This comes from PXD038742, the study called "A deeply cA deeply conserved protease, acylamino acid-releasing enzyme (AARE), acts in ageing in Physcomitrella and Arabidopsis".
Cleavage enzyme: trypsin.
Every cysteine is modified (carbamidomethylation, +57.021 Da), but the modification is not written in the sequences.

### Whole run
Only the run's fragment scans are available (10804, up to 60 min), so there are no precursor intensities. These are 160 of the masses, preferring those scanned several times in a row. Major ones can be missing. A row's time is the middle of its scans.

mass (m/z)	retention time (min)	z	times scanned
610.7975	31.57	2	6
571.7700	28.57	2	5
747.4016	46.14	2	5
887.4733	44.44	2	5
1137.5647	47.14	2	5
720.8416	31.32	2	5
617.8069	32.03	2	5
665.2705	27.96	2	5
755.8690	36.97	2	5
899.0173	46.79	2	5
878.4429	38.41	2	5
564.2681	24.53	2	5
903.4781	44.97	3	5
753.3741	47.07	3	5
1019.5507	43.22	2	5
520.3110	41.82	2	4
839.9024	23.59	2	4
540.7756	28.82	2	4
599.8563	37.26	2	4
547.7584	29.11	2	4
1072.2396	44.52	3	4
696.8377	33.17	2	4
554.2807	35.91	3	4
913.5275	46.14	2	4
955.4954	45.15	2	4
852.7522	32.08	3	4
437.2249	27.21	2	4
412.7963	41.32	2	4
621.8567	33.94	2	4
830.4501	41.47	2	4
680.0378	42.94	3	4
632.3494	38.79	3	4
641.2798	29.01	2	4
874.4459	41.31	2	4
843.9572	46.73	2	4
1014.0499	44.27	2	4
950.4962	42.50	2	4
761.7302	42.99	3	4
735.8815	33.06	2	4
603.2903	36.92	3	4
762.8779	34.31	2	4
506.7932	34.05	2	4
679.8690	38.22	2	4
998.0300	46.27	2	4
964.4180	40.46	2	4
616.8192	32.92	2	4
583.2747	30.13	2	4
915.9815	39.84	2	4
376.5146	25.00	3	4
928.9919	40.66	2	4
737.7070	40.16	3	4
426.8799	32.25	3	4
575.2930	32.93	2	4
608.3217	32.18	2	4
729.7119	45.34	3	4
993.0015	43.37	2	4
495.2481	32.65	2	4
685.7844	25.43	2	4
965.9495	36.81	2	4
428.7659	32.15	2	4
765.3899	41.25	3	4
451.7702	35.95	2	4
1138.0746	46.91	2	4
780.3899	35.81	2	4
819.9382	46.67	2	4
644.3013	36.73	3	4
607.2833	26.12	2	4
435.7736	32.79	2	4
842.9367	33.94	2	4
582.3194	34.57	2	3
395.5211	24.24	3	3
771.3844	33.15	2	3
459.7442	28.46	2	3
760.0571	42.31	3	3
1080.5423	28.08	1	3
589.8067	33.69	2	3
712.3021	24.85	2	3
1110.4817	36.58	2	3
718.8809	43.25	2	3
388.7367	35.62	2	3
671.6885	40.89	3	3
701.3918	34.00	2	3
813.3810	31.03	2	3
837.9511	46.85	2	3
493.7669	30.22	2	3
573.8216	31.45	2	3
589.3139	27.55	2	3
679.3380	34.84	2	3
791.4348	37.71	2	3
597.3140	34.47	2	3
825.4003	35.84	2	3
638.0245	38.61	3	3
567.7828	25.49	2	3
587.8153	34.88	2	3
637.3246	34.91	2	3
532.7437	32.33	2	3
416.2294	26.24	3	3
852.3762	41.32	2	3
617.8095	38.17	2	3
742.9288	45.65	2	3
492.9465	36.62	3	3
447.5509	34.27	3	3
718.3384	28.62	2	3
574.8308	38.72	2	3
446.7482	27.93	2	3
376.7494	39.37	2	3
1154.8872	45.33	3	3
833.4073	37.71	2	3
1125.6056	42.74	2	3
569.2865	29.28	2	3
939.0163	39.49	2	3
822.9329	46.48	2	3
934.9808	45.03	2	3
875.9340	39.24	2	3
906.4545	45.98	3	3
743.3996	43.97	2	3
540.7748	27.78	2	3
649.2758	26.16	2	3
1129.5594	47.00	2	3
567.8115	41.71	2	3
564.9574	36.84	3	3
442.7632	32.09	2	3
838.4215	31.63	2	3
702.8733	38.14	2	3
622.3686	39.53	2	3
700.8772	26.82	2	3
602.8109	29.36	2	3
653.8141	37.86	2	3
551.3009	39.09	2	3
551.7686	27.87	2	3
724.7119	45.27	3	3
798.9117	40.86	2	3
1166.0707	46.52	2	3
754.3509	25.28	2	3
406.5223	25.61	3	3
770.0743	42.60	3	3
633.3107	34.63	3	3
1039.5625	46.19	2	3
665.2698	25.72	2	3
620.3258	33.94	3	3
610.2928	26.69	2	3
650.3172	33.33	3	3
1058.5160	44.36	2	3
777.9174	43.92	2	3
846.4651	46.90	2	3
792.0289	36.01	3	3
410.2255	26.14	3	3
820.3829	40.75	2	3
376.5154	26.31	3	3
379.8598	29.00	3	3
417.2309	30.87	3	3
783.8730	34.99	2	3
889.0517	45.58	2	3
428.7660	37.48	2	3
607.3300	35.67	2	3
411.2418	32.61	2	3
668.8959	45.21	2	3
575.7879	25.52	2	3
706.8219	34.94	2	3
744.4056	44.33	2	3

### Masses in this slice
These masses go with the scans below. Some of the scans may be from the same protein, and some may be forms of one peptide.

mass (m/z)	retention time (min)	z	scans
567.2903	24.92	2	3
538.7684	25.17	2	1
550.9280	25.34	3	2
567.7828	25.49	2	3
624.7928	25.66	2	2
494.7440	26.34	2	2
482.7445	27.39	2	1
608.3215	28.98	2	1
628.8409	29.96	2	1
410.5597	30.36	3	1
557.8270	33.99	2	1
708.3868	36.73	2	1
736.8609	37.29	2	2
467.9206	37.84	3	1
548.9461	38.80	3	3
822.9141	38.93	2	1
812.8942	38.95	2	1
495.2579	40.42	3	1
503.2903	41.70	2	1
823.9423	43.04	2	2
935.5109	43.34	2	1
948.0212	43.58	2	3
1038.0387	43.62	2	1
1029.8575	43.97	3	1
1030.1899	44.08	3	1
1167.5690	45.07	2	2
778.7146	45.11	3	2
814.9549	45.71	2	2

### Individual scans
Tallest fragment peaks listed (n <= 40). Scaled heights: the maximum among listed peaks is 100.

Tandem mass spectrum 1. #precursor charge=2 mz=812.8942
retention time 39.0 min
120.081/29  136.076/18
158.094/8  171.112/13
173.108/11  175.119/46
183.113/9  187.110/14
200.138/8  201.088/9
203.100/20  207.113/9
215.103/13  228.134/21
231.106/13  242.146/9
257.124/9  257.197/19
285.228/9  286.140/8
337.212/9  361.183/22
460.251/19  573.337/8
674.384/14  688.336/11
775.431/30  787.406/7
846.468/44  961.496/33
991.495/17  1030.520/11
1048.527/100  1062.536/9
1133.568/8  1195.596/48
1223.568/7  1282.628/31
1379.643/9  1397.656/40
Sequence: GAVDSFSDATTLVADR
How sure: very high
Assigned peaks: 1048.527 is y10, 1195.596 is y11, 175.119 is y1, 846.468 is y8, 1397.656 is y13, 961.496 is y9, 1282.628 is y12, 775.431 is y7, 120.081 is imm F, 361.183 is y3, 228.134 is b3, 460.251 is y4, 674.384 is y6, 187.110 is internal VD-CO, 171.112 is internal AV, 215.103 is internal VD, 1030.520 is y10-H2O, 1379.643 is y13-H2O, 286.140 is internal AVD, 158.094 is y1-NH3, 573.337 is y5, 200.138 is a3

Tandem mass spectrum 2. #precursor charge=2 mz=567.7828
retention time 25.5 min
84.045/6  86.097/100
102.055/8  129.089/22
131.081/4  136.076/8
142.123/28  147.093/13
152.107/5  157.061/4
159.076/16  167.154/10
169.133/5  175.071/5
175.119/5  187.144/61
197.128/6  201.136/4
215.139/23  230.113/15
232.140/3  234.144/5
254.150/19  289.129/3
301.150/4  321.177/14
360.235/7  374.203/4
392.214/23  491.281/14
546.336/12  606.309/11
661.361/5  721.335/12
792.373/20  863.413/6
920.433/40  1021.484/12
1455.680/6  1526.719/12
Sequence: ITGAAN[+0.9840]DVASSK
How sure: high
Assigned peaks: 86.097 is imm L/I, 187.144 is a2, 920.433 is y10, 392.214 is y4, 215.139 is b2, 792.373 is y8, 254.150 is b3-H2O, 159.076 is internal TG, 230.113 is internal TGA, 321.177 is y3, 491.281 is y5, 1021.484 is y11, 721.335 is y7, 606.309 is y6, 197.128 is b2-H2O, 863.413 is y9, 234.144 is y2, 175.071 is internal SS, 301.150 is internal TGAA, 131.081 is internal TG-CO, 157.061 is internal SS-H2O, 374.203 is y4-H2O

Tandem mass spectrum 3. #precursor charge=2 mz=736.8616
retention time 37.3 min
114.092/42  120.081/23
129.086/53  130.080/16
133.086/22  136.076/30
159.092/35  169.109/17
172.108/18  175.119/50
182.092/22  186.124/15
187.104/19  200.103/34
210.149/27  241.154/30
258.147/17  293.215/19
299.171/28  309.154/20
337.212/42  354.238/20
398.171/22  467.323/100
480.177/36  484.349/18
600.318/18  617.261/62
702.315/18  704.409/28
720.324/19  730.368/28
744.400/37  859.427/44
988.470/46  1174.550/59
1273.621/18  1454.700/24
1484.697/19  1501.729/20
Sequence: QAVWEDLQEQAR
How sure: very high
Assigned peaks: 1174.550 is y9, 175.119 is y1, 988.470 is y8, 859.427 is y7, 744.400 is y6, 159.092 is imm W, 200.103 is b2, 299.171 is b3, 182.092 is b2-H2O, 1273.621 is y10, 172.108 is a2

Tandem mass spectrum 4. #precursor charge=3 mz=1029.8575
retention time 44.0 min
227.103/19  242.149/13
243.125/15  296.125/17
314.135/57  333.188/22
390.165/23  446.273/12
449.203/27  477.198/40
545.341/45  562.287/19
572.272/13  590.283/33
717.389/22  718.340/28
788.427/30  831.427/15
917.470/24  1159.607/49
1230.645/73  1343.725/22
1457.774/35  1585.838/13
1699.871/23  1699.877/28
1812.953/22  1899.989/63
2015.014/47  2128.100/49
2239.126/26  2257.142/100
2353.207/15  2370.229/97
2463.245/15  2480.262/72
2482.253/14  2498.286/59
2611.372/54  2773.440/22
Sequence: SPEYLQIELDSLNQNLAKNEAGDVIGTR
How sure: very high
Assigned peaks: 2257.142 is y21, 2370.229 is y22, 1230.645 is y12, 2480.262 is y23-H2O, 1899.989 is y18, 2498.286 is y23, 314.135 is b3, 2611.372 is y24, 1159.607 is y11, 2128.100 is y20, 2015.014 is y19, 545.341 is y5, 477.198 is b4, 1457.774 is y14, 590.283 is b5, 788.427 is y8, 718.340 is b6, 449.203 is a4, 2239.126 is y21-H2O, 917.470 is y9, 390.165 is internal PEY, 1699.871 is y16, 717.389 is y7, 333.188 is y3, 1343.725 is y13, 1812.953 is y17, 227.103 is internal PE, 562.287 is a5, 296.125 is b3-H2O, 831.427 is b7, 242.149 is internal LQ, 1585.838 is y15, 572.272 is b5-H2O, 446.273 is y4

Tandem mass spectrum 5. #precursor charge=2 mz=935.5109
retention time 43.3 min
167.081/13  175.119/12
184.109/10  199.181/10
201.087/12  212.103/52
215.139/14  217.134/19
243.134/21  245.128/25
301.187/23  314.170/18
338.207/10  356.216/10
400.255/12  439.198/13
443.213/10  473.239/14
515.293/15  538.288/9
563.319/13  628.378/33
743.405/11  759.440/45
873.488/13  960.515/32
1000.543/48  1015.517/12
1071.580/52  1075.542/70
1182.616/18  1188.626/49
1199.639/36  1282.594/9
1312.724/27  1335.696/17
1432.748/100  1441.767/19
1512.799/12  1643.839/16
Sequence: IIPNPFIDSNPVYVGPK
How sure: very high
Assigned peaks: 1432.748 is y13, 1075.542 is y10, 212.103 is internal PN, 1188.626 is y11, 759.440 is y7, 960.515 is y9, 245.128 is internal PF, 301.187 is y3, 217.134 is internal PF-CO, 1335.696 is y12, 1643.839 is y15, 473.239 is internal PFID, 563.319 is y5, 873.488 is y8, 400.255 is y4, 184.109 is internal PN-CO, 199.181 is a2

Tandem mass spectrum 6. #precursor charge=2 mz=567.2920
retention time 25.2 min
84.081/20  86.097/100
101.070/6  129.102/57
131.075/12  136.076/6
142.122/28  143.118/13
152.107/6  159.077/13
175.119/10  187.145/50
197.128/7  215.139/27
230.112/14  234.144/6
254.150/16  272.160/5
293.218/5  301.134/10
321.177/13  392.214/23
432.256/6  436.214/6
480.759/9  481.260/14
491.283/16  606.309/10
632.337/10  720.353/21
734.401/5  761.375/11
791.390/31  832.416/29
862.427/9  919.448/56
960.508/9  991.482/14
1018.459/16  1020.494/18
Relative to scan 2, the neutral mass is about 0.98 Da lighter. The peaks in common include scan 2's b2, y2, y3, y4, y5 and y6. Moved by the same mass: that scan's y7 to 720.353, y8 to 791.390, y9 to 862.427, y10 to 919.448, y11 to 1020.494.
Sequence: ITGAANDVASSK
How sure: very high
Assigned peaks: 86.097 is imm L/I, 129.102 is y1-H2O, 919.448 is y10, 187.145 is a2, 791.390 is y8, 215.139 is b2, 392.214 is y4, 720.353 is y7, 84.081 is imm K-NH3, 1020.494 is y11, 491.283 is y5, 254.150 is b3-H2O, 230.112 is internal TGA, 159.077 is internal TG, 321.177 is y3, 606.309 is y6, 862.427 is y9, 197.128 is b2-H2O, 234.144 is y2, 272.160 is b3

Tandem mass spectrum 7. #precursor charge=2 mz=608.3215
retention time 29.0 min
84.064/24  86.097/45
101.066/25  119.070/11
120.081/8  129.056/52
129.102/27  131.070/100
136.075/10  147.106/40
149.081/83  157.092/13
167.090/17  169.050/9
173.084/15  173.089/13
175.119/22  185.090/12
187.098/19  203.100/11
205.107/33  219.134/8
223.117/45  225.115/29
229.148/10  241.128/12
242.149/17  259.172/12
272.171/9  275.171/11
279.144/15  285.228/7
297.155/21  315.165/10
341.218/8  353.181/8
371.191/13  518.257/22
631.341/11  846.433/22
Sequence: GALQSQIGADGAK
How sure: high
Assigned peaks: 86.097 is imm L/I, 129.102 is y1-H2O, 518.257 is y6, 846.433 is y9, 242.149 is b3, 631.341 is y7, 275.171 is y3, 353.181 is b4-NH3

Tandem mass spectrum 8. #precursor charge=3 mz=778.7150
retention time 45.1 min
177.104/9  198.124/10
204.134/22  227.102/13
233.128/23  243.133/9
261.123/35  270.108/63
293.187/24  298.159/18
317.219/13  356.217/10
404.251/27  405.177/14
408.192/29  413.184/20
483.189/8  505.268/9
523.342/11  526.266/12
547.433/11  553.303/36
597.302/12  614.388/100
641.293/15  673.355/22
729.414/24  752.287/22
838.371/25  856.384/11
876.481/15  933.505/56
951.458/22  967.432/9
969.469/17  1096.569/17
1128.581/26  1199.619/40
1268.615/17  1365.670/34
Sequence: APEWLDGSLPGDYGFDPLSLGK
How sure: very high
Assigned peaks: 614.388 is y6, 270.108 is internal PGD, 933.505 is y9, 1365.670 is y13, 404.251 is y4, 838.371 is b8-H2O, 729.414 is y7, 204.134 is y2, 951.458 is b9-H2O, 413.184 is internal PEW, 1096.569 is y10, 969.469 is b9, 1268.615 is y12, 876.481 is y8, 641.293 is internal PEWLD, 227.102 is internal PE, 317.219 is y3, 597.302 is b5, 526.266 is internal PEWL, 856.384 is b8, 483.189 is internal DYGF

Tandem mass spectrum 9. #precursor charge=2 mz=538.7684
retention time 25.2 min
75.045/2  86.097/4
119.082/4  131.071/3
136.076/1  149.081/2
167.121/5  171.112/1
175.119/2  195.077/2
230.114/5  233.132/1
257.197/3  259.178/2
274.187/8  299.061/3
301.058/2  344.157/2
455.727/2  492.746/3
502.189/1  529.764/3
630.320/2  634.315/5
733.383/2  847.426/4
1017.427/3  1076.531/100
Sequence: TQNVSASDVR
How sure: very high
Assigned peaks: 1076.531 is precursor, 274.187 is y2, 230.114 is b2, 634.315 is y6, 847.426 is y8, 529.764 is precursor-H2O++, 344.157 is b3, 175.119 is y1, 733.383 is y7

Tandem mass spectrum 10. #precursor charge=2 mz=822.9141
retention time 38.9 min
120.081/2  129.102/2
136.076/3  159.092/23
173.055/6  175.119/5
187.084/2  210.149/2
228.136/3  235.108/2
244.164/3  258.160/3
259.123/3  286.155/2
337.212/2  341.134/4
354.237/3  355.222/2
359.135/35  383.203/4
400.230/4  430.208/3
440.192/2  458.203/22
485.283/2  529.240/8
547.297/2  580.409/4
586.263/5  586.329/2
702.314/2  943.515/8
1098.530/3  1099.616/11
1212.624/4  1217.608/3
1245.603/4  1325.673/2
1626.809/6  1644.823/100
Sequence: SSGAGADRPLWFPGAR
How sure: high
Assigned peaks: 1644.823 is precursor, 159.092 is imm W, 1099.616 is y9, 943.515 is y8, 175.119 is y1, 1245.603 is b12, 383.203 is y4-NH3, 400.230 is y4, 1217.608 is a12, 1098.530 is b11, 286.155 is y3-NH3, 702.314 is b8, 547.297 is y5, 120.081 is imm F, 1325.673 is y12-NH3

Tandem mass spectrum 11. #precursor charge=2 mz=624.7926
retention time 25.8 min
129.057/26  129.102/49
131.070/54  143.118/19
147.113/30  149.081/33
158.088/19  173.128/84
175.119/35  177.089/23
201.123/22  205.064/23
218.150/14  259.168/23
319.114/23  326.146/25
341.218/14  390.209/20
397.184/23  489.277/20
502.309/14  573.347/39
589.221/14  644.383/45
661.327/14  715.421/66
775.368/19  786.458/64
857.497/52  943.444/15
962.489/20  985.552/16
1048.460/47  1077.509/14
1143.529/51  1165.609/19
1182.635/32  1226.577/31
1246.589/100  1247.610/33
Sequence: SIGSENGDVGASR
How sure: very high
Assigned peaks: 173.128 is a2, 1143.529 is y12-H2O, 1048.460 is y11, 175.119 is y1, 201.123 is b2, 390.209 is y4, 489.277 is y5, 775.368 is y8, 661.327 is y7

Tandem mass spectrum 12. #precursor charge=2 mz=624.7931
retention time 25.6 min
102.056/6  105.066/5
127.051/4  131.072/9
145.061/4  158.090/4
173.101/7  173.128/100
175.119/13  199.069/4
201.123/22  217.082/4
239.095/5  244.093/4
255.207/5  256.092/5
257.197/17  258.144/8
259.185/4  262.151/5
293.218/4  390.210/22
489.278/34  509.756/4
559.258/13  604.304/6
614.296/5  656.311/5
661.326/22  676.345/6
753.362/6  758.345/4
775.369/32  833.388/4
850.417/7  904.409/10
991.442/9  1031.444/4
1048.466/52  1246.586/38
Same precursor as scan 11 and at about the same time. The peaks in common include that scan's b2, y1, y4, y5, y7, y8 and y11.
Sequence: SIGSENGDVGASR
How sure: very high
Assigned peaks: 173.128 is a2, 1048.466 is y11, 489.278 is y5, 775.369 is y8, 201.123 is b2, 390.210 is y4, 661.326 is y7, 175.119 is y1, 904.409 is y9, 991.442 is y10, 258.144 is b3, 604.304 is y6, 102.056 is imm E, 262.151 is y2, 217.082 is internal SE, 199.069 is internal SE-H2O, 127.051 is internal GS-H2O, 145.061 is internal GS, 758.345 is y8-NH3, 158.090 is y1-NH3, 1031.444 is y11-NH3, 244.093 is internal EN
Likely also present: RNSSNPPPPAAAA/2 at m/z 625.32, with 559.258 is b5, 656.311 is b6, 753.362 is b7, 850.417 is b8

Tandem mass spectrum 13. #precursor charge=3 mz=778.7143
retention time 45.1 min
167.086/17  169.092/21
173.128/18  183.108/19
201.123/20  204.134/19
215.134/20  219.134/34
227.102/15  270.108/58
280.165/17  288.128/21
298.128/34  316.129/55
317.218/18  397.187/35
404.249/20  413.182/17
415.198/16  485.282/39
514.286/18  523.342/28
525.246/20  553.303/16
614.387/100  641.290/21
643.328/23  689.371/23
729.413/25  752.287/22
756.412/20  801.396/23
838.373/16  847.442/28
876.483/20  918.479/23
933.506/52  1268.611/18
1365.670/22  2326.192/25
The same precursor as scan 8 and at about the same time. Shared peaks include scan 8's y3, y4, y6, y7, y8, y9, y12 and y13.
Sequence: APEWLDGSLPGDYGFDPLSLGK
How sure: high
Assigned peaks: 614.387 is y6, 270.108 is internal PGD, 933.506 is y9, 729.413 is y7, 1365.670 is y13, 641.290 is internal PEWLD, 876.483 is y8, 404.249 is y4, 204.134 is y2, 1268.611 is y12, 317.218 is y3, 413.182 is internal PEW, 838.373 is b8-H2O, 415.198 is internal WLD

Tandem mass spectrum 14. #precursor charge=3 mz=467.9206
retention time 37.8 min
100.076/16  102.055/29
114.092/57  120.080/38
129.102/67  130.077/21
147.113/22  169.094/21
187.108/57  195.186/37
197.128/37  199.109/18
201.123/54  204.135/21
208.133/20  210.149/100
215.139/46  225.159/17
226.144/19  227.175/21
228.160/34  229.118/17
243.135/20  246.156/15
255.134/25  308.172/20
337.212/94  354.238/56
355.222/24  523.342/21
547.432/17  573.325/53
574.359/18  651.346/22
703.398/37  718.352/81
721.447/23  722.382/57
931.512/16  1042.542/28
Sequence: ELVEDIEELKGK
How sure: very high
Assigned peaks: 129.102 is y1-H2O, 187.108 is y2-NH3, 215.139 is a2, 703.398 is y6, 102.055 is a1, 1042.542 is y9-H2O, 147.113 is y1, 204.135 is y2, 243.135 is b2, 574.359 is y5, 931.512 is y8

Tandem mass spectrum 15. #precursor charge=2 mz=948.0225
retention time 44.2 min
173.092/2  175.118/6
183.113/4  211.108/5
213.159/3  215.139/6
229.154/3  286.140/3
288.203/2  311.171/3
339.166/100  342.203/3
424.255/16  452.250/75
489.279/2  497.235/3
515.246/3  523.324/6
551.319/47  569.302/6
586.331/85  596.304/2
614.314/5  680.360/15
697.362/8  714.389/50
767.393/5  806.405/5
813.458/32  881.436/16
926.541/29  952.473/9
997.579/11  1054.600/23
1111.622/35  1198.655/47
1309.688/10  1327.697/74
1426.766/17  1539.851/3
Sequence: no reliable match

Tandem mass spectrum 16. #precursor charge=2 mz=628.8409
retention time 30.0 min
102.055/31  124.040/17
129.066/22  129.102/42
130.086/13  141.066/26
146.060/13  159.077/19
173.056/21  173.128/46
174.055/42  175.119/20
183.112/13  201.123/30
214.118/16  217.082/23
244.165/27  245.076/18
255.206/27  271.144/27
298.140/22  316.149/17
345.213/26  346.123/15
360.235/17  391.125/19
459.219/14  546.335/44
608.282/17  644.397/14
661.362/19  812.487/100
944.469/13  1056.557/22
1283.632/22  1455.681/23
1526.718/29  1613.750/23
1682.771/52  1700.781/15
Sequence: VTDEPATVVTPK
How sure: very high
Assigned peaks: 812.487 is y8, 173.128 is a2, 129.102 is y1-H2O, 102.055 is imm E, 201.123 is b2, 244.165 is y2, 345.213 is y3, 1056.557 is y10, 298.140 is b3-H2O, 316.149 is b3, 346.123 is internal TDE, 644.397 is y6, 130.086 is y1-NH3, 183.112 is b2-H2O

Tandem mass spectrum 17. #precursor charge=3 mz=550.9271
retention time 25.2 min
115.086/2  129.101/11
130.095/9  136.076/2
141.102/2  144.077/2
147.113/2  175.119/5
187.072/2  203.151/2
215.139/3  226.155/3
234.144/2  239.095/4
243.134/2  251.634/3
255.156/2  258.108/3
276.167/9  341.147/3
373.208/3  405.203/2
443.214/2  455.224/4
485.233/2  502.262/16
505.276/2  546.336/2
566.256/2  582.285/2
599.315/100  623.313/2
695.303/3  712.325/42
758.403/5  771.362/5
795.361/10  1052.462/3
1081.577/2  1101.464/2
Sequence: AGEPKDNPAGDPPETR
How sure: very high
Assigned peaks: 599.315 is y5, 712.325 is b7, 502.262 is y4, 276.167 is y2, 771.362 is y7, 175.119 is y1, 455.224 is internal PKDN, 226.155 is internal PK, 695.303 is b7-NH3, 258.108 is b3, 1052.462 is b11, 341.147 is internal PAGD, 251.634 is y4++, 187.072 is internal GE, 566.256 is b12-H2O++, 623.313 is internal PKDNPA, 485.233 is y4-NH3, 582.285 is y5-NH3

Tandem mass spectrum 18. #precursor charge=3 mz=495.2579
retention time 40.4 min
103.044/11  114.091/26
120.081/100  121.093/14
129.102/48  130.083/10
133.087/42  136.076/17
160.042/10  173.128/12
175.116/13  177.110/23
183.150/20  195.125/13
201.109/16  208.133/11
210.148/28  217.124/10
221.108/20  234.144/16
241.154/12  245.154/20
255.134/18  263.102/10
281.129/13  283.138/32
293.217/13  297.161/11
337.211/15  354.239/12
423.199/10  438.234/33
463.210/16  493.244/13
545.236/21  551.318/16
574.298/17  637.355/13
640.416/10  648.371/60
Sequence: KYPGGAFDPLGFSK
How sure: high
Assigned peaks: 120.081 is imm F, 648.371 is y6, 129.102 is y1-H2O, 438.234 is y4, 283.138 is internal PGGA, 545.236 is internal PGGAFD, 574.298 is b6, 136.076 is imm Y, 551.318 is y5, 234.144 is y2

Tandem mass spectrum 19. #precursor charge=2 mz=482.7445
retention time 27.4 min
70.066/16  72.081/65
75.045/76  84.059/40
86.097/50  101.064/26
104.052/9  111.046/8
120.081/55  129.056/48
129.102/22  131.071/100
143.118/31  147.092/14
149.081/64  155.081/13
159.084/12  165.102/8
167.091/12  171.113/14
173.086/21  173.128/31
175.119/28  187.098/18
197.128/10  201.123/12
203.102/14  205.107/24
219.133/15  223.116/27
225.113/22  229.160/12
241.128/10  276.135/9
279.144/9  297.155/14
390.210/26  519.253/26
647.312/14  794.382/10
Sequence: VAFQEAGSR
How sure: very high
Assigned peaks: 72.081 is imm V, 120.081 is imm F, 143.118 is a2, 175.119 is y1, 390.210 is y4, 519.253 is y5, 187.098 is y4-NH3++, 171.113 is b2, 647.312 is y6, 794.382 is y7

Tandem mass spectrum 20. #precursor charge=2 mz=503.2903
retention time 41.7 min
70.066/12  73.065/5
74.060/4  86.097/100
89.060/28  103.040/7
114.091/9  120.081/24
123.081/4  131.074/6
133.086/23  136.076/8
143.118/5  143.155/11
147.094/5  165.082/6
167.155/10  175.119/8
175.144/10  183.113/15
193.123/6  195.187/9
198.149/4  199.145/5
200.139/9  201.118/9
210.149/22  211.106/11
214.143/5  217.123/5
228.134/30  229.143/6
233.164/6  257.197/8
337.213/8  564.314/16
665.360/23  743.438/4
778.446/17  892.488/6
Sequence: LNLTFREL
How sure: very high
Assigned peaks: 86.097 is imm L/I, 228.134 is b2, 120.081 is imm F, 665.360 is y5, 778.446 is y6, 564.314 is y4, 211.106 is b2-NH3, 114.091 is y1-H2O, 200.139 is a2, 892.488 is y7, 74.060 is imm T

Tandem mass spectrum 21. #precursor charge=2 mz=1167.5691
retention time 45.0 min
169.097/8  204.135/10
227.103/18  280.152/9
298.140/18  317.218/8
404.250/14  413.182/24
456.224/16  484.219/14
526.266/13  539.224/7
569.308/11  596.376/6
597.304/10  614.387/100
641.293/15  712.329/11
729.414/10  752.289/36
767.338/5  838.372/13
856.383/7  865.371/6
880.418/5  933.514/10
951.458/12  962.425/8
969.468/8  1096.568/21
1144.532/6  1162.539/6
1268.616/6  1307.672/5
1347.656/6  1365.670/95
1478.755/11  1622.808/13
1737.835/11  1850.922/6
Same neutral mass as scan 8, at another charge and at about the same time. The peaks in common include that scan's y3, y4, y6, y7, y9, y10, y12 and y13.
Sequence: APEWLDGSLPGDYGFDPLSLGK
How sure: very high
Assigned peaks: 614.387 is y6, 1365.670 is y13, 413.182 is internal PEW, 1096.568 is y10, 227.103 is internal PE, 298.140 is b3, 456.224 is a4, 641.293 is internal PEWLD, 484.219 is b4, 404.250 is y4, 838.372 is b8-H2O, 526.266 is internal PEWL, 1622.808 is y16, 951.458 is b9-H2O, 712.329 is b6, 1737.835 is y17, 569.308 is a5, 1478.755 is y14, 729.414 is y7, 597.304 is b5, 933.514 is y9, 204.135 is y2, 169.097 is b2, 969.468 is b9, 317.218 is y3, 856.383 is b8, 596.376 is y6-H2O, 1268.616 is y12, 1347.656 is y13-H2O, 1850.922 is y18

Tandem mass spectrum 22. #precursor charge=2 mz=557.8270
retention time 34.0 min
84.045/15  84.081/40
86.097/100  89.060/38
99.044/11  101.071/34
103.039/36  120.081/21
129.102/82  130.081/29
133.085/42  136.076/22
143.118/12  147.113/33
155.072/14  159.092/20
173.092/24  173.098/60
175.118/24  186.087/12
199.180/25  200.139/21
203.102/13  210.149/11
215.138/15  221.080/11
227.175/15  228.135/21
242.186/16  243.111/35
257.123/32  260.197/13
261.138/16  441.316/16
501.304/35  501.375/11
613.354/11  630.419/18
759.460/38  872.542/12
Sequence: GANLEELKLK
How sure: very high
Assigned peaks: 86.097 is imm L/I, 129.102 is y1-H2O, 84.081 is imm K-NH3, 759.460 is y6, 243.111 is b3, 101.071 is a2, 147.113 is y1, 630.419 is y5, 242.186 is y2-H2O, 84.045 is imm E-H2O, 260.197 is y2, 872.542 is y7, 501.375 is y4

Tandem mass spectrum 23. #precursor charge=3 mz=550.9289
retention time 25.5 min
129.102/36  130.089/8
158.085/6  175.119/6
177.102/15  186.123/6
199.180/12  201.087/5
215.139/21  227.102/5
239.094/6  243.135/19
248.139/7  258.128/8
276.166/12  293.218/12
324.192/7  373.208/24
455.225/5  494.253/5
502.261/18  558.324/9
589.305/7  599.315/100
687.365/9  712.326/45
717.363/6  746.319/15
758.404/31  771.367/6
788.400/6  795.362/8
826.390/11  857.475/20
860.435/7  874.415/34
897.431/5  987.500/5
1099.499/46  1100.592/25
The same precursor as scan 17 and at about the same time. Shared peaks include that scan's b7, y1, y2, y4, y5 and y7.
Sequence: AGEPKDNPAGDPPETR
How sure: high
Assigned peaks: 599.315 is y5, 712.326 is b7, 502.261 is y4, 276.166 is y2, 175.119 is y1, 771.367 is y7, 455.225 is internal PKDN

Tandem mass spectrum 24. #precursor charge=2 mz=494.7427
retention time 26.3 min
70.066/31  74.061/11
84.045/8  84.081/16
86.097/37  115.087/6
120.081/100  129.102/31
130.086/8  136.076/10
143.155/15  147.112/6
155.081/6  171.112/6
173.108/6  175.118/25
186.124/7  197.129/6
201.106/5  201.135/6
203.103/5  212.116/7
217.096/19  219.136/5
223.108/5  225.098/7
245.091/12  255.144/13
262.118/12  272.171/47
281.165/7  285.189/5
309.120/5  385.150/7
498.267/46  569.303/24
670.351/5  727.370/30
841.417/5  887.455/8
Sequence: FNGTAPEPR
How sure: high
Assigned peaks: 120.081 is imm F, 272.171 is y2, 498.267 is y4, 70.066 is imm P, 727.370 is y7, 175.118 is y1, 569.303 is y5, 255.144 is y2-NH3, 262.118 is b2, 245.091 is b2-NH3, 74.061 is imm T, 84.045 is imm E-H2O, 670.351 is y6, 841.417 is y8

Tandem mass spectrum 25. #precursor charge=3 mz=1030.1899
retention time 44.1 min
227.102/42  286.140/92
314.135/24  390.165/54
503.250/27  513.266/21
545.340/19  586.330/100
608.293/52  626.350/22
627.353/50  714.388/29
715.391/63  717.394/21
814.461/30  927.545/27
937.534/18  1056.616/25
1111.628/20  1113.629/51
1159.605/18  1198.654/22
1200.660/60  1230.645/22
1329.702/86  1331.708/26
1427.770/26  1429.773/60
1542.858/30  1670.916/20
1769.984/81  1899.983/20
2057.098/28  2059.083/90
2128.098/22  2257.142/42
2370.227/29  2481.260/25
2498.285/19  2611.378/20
Sequence: SPEYLQIELDSLNQNLAKNEAGDVIGTR via the M+1 peak
How sure: high
Assigned peaks: 286.140 is a3, 390.165 is internal PEY, 2257.142 is y21, 2370.227 is y22, 503.250 is internal PEYL, 2481.260 is y23-NH3, 314.135 is b3, 1230.645 is y12, 2128.098 is y20, 717.394 is y7, 2611.378 is y24, 1899.983 is y18, 545.340 is y5, 2498.285 is y23, 1159.605 is y11

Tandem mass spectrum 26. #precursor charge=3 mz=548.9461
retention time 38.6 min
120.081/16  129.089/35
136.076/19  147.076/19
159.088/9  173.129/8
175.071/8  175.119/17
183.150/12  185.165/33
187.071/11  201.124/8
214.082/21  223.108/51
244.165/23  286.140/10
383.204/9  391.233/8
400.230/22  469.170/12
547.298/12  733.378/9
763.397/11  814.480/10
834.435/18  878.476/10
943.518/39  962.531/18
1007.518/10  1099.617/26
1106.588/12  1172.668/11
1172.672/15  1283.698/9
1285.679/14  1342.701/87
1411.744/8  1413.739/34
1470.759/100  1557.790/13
The same neutral mass as scan 10, in a different charge state and at about the same time. Shared peaks include scan 10's y1, y4, y5, y8 and y9.
Sequence: SSGAGADRPLWFPGAR
How sure: very high
Assigned peaks: 1470.759 is y14, 1342.701 is y12, 943.518 is y8, 1413.739 is y13, 1099.617 is y9, 400.230 is y4, 214.082 is b3-H2O, 147.076 is a2, 175.119 is y1, 120.081 is imm F, 1285.679 is y11, 1557.790 is y15, 547.298 is y5, 187.071 is internal AD, 383.204 is y4-NH3, 733.378 is y6, 175.071 is b2
Likely also present: VIQEPIKAGSLDFPK/3 at m/z 547.98, with 244.165 is y2, 391.233 is y3, 763.397 is y7, 834.435 is y8, 962.531 is y9, 1172.668 is y11

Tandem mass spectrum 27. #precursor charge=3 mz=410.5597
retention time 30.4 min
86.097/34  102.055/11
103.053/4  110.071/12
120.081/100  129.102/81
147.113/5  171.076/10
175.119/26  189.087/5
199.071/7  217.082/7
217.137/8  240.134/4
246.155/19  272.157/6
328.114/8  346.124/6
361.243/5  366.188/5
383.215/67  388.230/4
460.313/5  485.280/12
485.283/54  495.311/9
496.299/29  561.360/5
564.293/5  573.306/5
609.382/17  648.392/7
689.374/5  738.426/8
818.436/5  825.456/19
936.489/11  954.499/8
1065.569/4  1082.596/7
Sequence: FKESELIHAR
How sure: very high
Assigned peaks: 120.081 is imm F, 383.215 is y3, 86.097 is imm L/I, 496.299 is y4, 175.119 is y1, 825.456 is y7, 246.155 is y2, 609.382 is y5, 110.071 is imm H, 936.489 is y8-H2O, 102.055 is imm E, 954.499 is y8, 328.114 is internal ESE-H2O, 738.426 is y6, 217.082 is internal ES, 1082.596 is y9, 199.071 is internal ES-H2O, 346.124 is internal ESE, 366.188 is y3-NH3, 189.087 is internal ES-CO, 1065.569 is y9-NH3

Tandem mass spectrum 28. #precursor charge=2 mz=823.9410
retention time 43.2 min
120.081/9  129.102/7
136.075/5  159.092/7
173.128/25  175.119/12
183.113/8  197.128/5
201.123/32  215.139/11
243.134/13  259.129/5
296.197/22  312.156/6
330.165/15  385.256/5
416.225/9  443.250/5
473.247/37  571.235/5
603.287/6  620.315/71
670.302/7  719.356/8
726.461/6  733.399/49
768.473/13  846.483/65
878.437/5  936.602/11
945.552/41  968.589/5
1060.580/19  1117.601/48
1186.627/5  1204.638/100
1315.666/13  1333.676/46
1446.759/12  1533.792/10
Sequence: ISLESGDVLIFGGPSR
How sure: very high
Assigned peaks: 1204.638 is y12, 620.315 is y6, 846.483 is y8, 733.399 is y7, 1117.601 is y11, 1333.676 is y13, 945.552 is y9, 473.247 is y5, 201.123 is b2, 173.128 is a2, 296.197 is b3-H2O, 1060.580 is y10, 330.165 is internal SLE, 243.134 is internal LE, 1315.666 is y13-H2O, 175.119 is y1, 1446.759 is y14, 215.139 is internal LE-CO, 1533.792 is y15, 416.225 is y4, 120.081 is imm F, 183.113 is b2-H2O, 312.156 is internal SLE-H2O, 603.287 is y6-NH3, 1186.627 is y12-H2O, 443.250 is b4

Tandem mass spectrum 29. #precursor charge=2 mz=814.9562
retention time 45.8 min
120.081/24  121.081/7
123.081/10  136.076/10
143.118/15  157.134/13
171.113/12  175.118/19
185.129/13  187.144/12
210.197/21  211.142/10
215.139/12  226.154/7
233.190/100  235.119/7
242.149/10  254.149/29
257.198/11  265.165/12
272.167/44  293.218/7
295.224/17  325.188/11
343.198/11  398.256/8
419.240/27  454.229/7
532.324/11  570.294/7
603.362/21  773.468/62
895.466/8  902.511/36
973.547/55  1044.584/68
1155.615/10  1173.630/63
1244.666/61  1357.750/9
Sequence: GITLAEAAEGLALFPR
How sure: very high
Assigned peaks: 1044.584 is y10, 1173.630 is y11, 773.468 is y7, 1244.666 is y12, 973.547 is y9, 902.511 is y8, 254.149 is b3-H2O, 419.240 is y3, 120.081 is imm F, 603.362 is y5, 175.118 is y1, 143.118 is a2, 185.129 is internal LA, 157.134 is internal LA-CO, 215.139 is internal IT, 171.113 is b2, 187.144 is internal IT-CO, 532.324 is y4, 242.149 is internal GLA, 1155.615 is y11-H2O

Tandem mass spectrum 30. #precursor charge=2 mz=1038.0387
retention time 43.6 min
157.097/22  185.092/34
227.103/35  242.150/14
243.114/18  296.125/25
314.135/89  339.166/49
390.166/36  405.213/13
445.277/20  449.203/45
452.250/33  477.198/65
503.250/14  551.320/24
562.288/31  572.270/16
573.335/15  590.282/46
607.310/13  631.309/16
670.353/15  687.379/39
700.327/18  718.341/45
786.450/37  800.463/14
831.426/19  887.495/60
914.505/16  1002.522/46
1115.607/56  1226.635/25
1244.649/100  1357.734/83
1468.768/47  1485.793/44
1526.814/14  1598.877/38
Relative to scan 4, the neutral mass is about 1012.49 Da lighter. Recurring here: scan 4's b3, b4, b5, b6 and b7. Shifted by that mass: scan 4's y14 to 445.277 (y4 here), y16 to 687.379 (y6 here), y17 to 800.463 (y7 here), y18 to 887.495 (y8 here), y19 to 1002.522 (y9 here).
Sequence: SPEYLQIELDSLNQNLAK
How sure: very high
Assigned peaks: 1244.649 is y11, 314.135 is b3, 1357.734 is y12, 477.198 is b4, 887.495 is y8, 1115.607 is y10, 1468.768 is y13-NH3, 1002.522 is y9, 590.282 is b5, 449.203 is a4, 718.341 is b6, 1485.793 is y13, 687.379 is y6, 1598.877 is y14, 390.166 is internal PEY, 227.103 is internal PE, 185.092 is b2, 562.288 is a5, 296.125 is b3-H2O, 1226.635 is y11-H2O, 157.097 is a2, 445.277 is y4, 831.426 is b7, 700.327 is b6-H2O, 631.309 is internal PEYLQ, 572.270 is b5-H2O, 670.353 is y6-NH3, 573.335 is y5, 800.463 is y7, 242.150 is internal LQ, 503.250 is internal PEYL, 405.213 is internal YLQ

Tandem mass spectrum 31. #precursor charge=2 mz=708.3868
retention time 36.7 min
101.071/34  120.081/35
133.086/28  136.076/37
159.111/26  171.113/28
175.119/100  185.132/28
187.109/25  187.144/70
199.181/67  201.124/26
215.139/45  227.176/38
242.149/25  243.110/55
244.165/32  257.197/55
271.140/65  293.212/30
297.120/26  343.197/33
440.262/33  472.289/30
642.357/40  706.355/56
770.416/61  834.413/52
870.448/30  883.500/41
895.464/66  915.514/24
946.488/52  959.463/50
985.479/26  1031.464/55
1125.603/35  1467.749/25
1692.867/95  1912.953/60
Sequence: LINQLQGM[+15.9949]VLDR
How sure: high
Assigned peaks: 175.119 is y1, 199.181 is a2, 770.416 is y7-CH4SO, 706.355 is y6, 834.413 is y7, 883.500 is y8-CH4SO, 642.357 is y6-CH4SO, 227.176 is b2, 1125.603 is y10-CH4SO, 101.071 is imm Q

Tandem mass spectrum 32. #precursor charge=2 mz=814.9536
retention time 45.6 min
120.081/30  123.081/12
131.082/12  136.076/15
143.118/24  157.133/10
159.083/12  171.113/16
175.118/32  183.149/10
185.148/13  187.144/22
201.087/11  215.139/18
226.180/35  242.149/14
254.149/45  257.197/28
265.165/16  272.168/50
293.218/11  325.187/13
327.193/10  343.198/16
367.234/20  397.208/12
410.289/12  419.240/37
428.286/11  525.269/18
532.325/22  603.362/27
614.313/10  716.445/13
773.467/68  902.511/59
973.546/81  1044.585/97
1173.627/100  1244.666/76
Same precursor as scan 29 and at about the same time. The peaks in common include that scan's y4, y5, y7, y8, y9, y10, y11 and y12.
Sequence: GITLAEAAEGLALFPR
How sure: very high
Assigned peaks: 1173.627 is y11, 1044.585 is y10, 973.546 is y9, 1244.666 is y12, 773.467 is y7, 902.511 is y8, 272.168 is y2, 254.149 is b3-H2O, 419.240 is y3, 175.118 is y1, 120.081 is imm F, 603.362 is y5, 143.118 is a2, 187.144 is internal IT-CO, 532.325 is y4, 367.234 is b4-H2O, 215.139 is internal IT, 171.113 is b2, 242.149 is internal GLA, 716.445 is y6, 201.087 is internal AE

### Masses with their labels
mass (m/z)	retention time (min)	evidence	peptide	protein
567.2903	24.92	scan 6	ITGAANDVASSK	Cyanobacterial aminoacyl-tRNA synthetase CAAD domain-containing protein (A0A2K1IK59)
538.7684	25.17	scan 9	TQNVSASDVR	dynamin GTPase (A0A2K1L3X2)
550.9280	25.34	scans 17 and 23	AGEPKDNPAGDPPETR	Uncharacterized protein (A0A2K1KUS0)
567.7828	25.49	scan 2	ITGAAN[+0.9840]DVASSK	Cyanobacterial aminoacyl-tRNA synthetase CAAD domain-containing protein (A0A2K1IK59)
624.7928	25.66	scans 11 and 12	SIGSENGDVGASR	dynamin GTPase (A0A2K1L3X2)
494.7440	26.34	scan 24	FNGTAPEPR	Sulfurtransferase (A9SGZ1)
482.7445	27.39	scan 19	VAFQEAGSR	dynamin GTPase (A0A2K1L3X2)
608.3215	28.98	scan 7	GALQSQIGADGAK	Uncharacterized protein (A9T2J9)
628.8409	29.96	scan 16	VTDEPATVVTPK	Sulfurtransferase (A9SGZ1)
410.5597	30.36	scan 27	FKESELIHAR	Chlorophyll a-b binding protein, chloroplastic (A0A2K1JLZ3)
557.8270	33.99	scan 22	GANLEELKLK	Chlorophyll a-b binding protein, chloroplastic (A0A2K1JLZ3)
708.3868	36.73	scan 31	LINQLQGM[+15.9949]VLDR	Fe2OG dioxygenase domain-containing protein (A0A2K1J6J3)
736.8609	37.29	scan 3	QAVWEDLQEQAR	Uncharacterized protein (A0A2K1KUS0)
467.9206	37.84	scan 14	ELVEDIEELKGK	Cyanobacterial aminoacyl-tRNA synthetase CAAD domain-containing protein (A0A2K1IK59)
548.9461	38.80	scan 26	SSGAGADRPLWFPGAR	Chlorophyll a-b binding protein, chloroplastic (A9U3M1)
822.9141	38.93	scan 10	SSGAGADRPLWFPGAR	Chlorophyll a-b binding protein, chloroplastic (A9U3M1)
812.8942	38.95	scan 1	GAVDSFSDATTLVADR	Uncharacterized protein (A9T2J9)
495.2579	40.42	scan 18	KYPGGAFDPLGFSK	Chlorophyll a-b binding protein, chloroplastic (A0A2K1JLZ3)
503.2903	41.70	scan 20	LNLTFREL	Fe2OG dioxygenase domain-containing protein (A0A2K1J6J3)
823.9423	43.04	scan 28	ISLESGDVLIFGGPSR	Fe2OG dioxygenase domain-containing protein (A0A2K1J6J3)
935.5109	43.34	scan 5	IIPNPFIDSNPVYVGPK	Fe2OG dioxygenase domain-containing protein (A0A2K1J6J3)
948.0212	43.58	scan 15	unknown	-
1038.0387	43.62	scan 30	SPEYLQIELDSLNQNLAK	Chlorophyll a-b binding protein, chloroplastic (A9U3M1)
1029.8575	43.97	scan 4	SPEYLQIELDSLNQNLAKNEAGDVIGTR	Chlorophyll a-b binding protein, chloroplastic (A9U3M1)
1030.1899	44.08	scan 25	SPEYLQIELDSLNQNLAKNEAGDVIGTR via the M+1 peak	Chlorophyll a-b binding protein, chloroplastic (A9U3M1)
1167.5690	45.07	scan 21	APEWLDGSLPGDYGFDPLSLGK	Chlorophyll a-b binding protein, chloroplastic (A9U3M1)
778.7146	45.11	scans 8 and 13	APEWLDGSLPGDYGFDPLSLGK	Chlorophyll a-b binding protein, chloroplastic (A9U3M1)
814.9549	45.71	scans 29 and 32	GITLAEAAEGLALFPR	Fe2OG dioxygenase domain-containing protein (A0A2K1J6J3)

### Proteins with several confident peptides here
- Scans 1 and 7: 2 peptides of Uncharacterized protein (LOC112289591, A9T2J9, Physcomitrium patens). These scans cover residues 542-554 and 632-647 of its 855 residues.
- Scans 2, 6 and 14: 2 peptides of Cyanobacterial aminoacyl-tRNA synthetase CAAD domain-containing protein (LOC112276194, A0A2K1IK59, Physcomitrium patens). These scans cover residues 152-175 of its 175 residues.
- Scans 3, 17 and 23: 2 peptides of Uncharacterized protein (LOC112279995, A0A2K1KUS0, Physcomitrium patens). These scans cover residues 90-105 and 691-702 of its 784 residues.
- Scans 4, 8, 10, 13, 21, 25, 26 and 30: 4 peptides of Chlorophyll a-b binding protein, chloroplastic (LOC112281442, A9U3M1, Physcomitrium patens). These scans cover residues 54-119 of its 296 residues.
- Scans 5, 20, 28, 29, 31 and 32: 5 peptides of Fe2OG dioxygenase domain-containing protein (LOC112293566, A0A2K1J6J3, Physcomitrium patens). These scans cover residues 159-174, 345-361, 372-383, 684-699 and 728-735 of its 735 residues.
- Scans 9, 11, 12 and 19: 3 peptides of dynamin GTPase (LOC112278807, A0A2K1L3X2, Physcomitrium patens). These scans cover residues 107-116, 871-879 and 903-915 of its 934 residues.
- Scans 16 and 24: 2 peptides of Sulfurtransferase (LOC112286790, A9SGZ1, Physcomitrium patens). These scans cover residues 128-139 and 328-336 of its 434 residues.
- Scans 18, 22 and 27: 3 peptides of Chlorophyll a-b binding protein, chloroplastic (LOC112290678, A0A2K1JLZ3, Physcomitrium patens). These scans cover residues 86-95 and 169-192 of its 245 residues.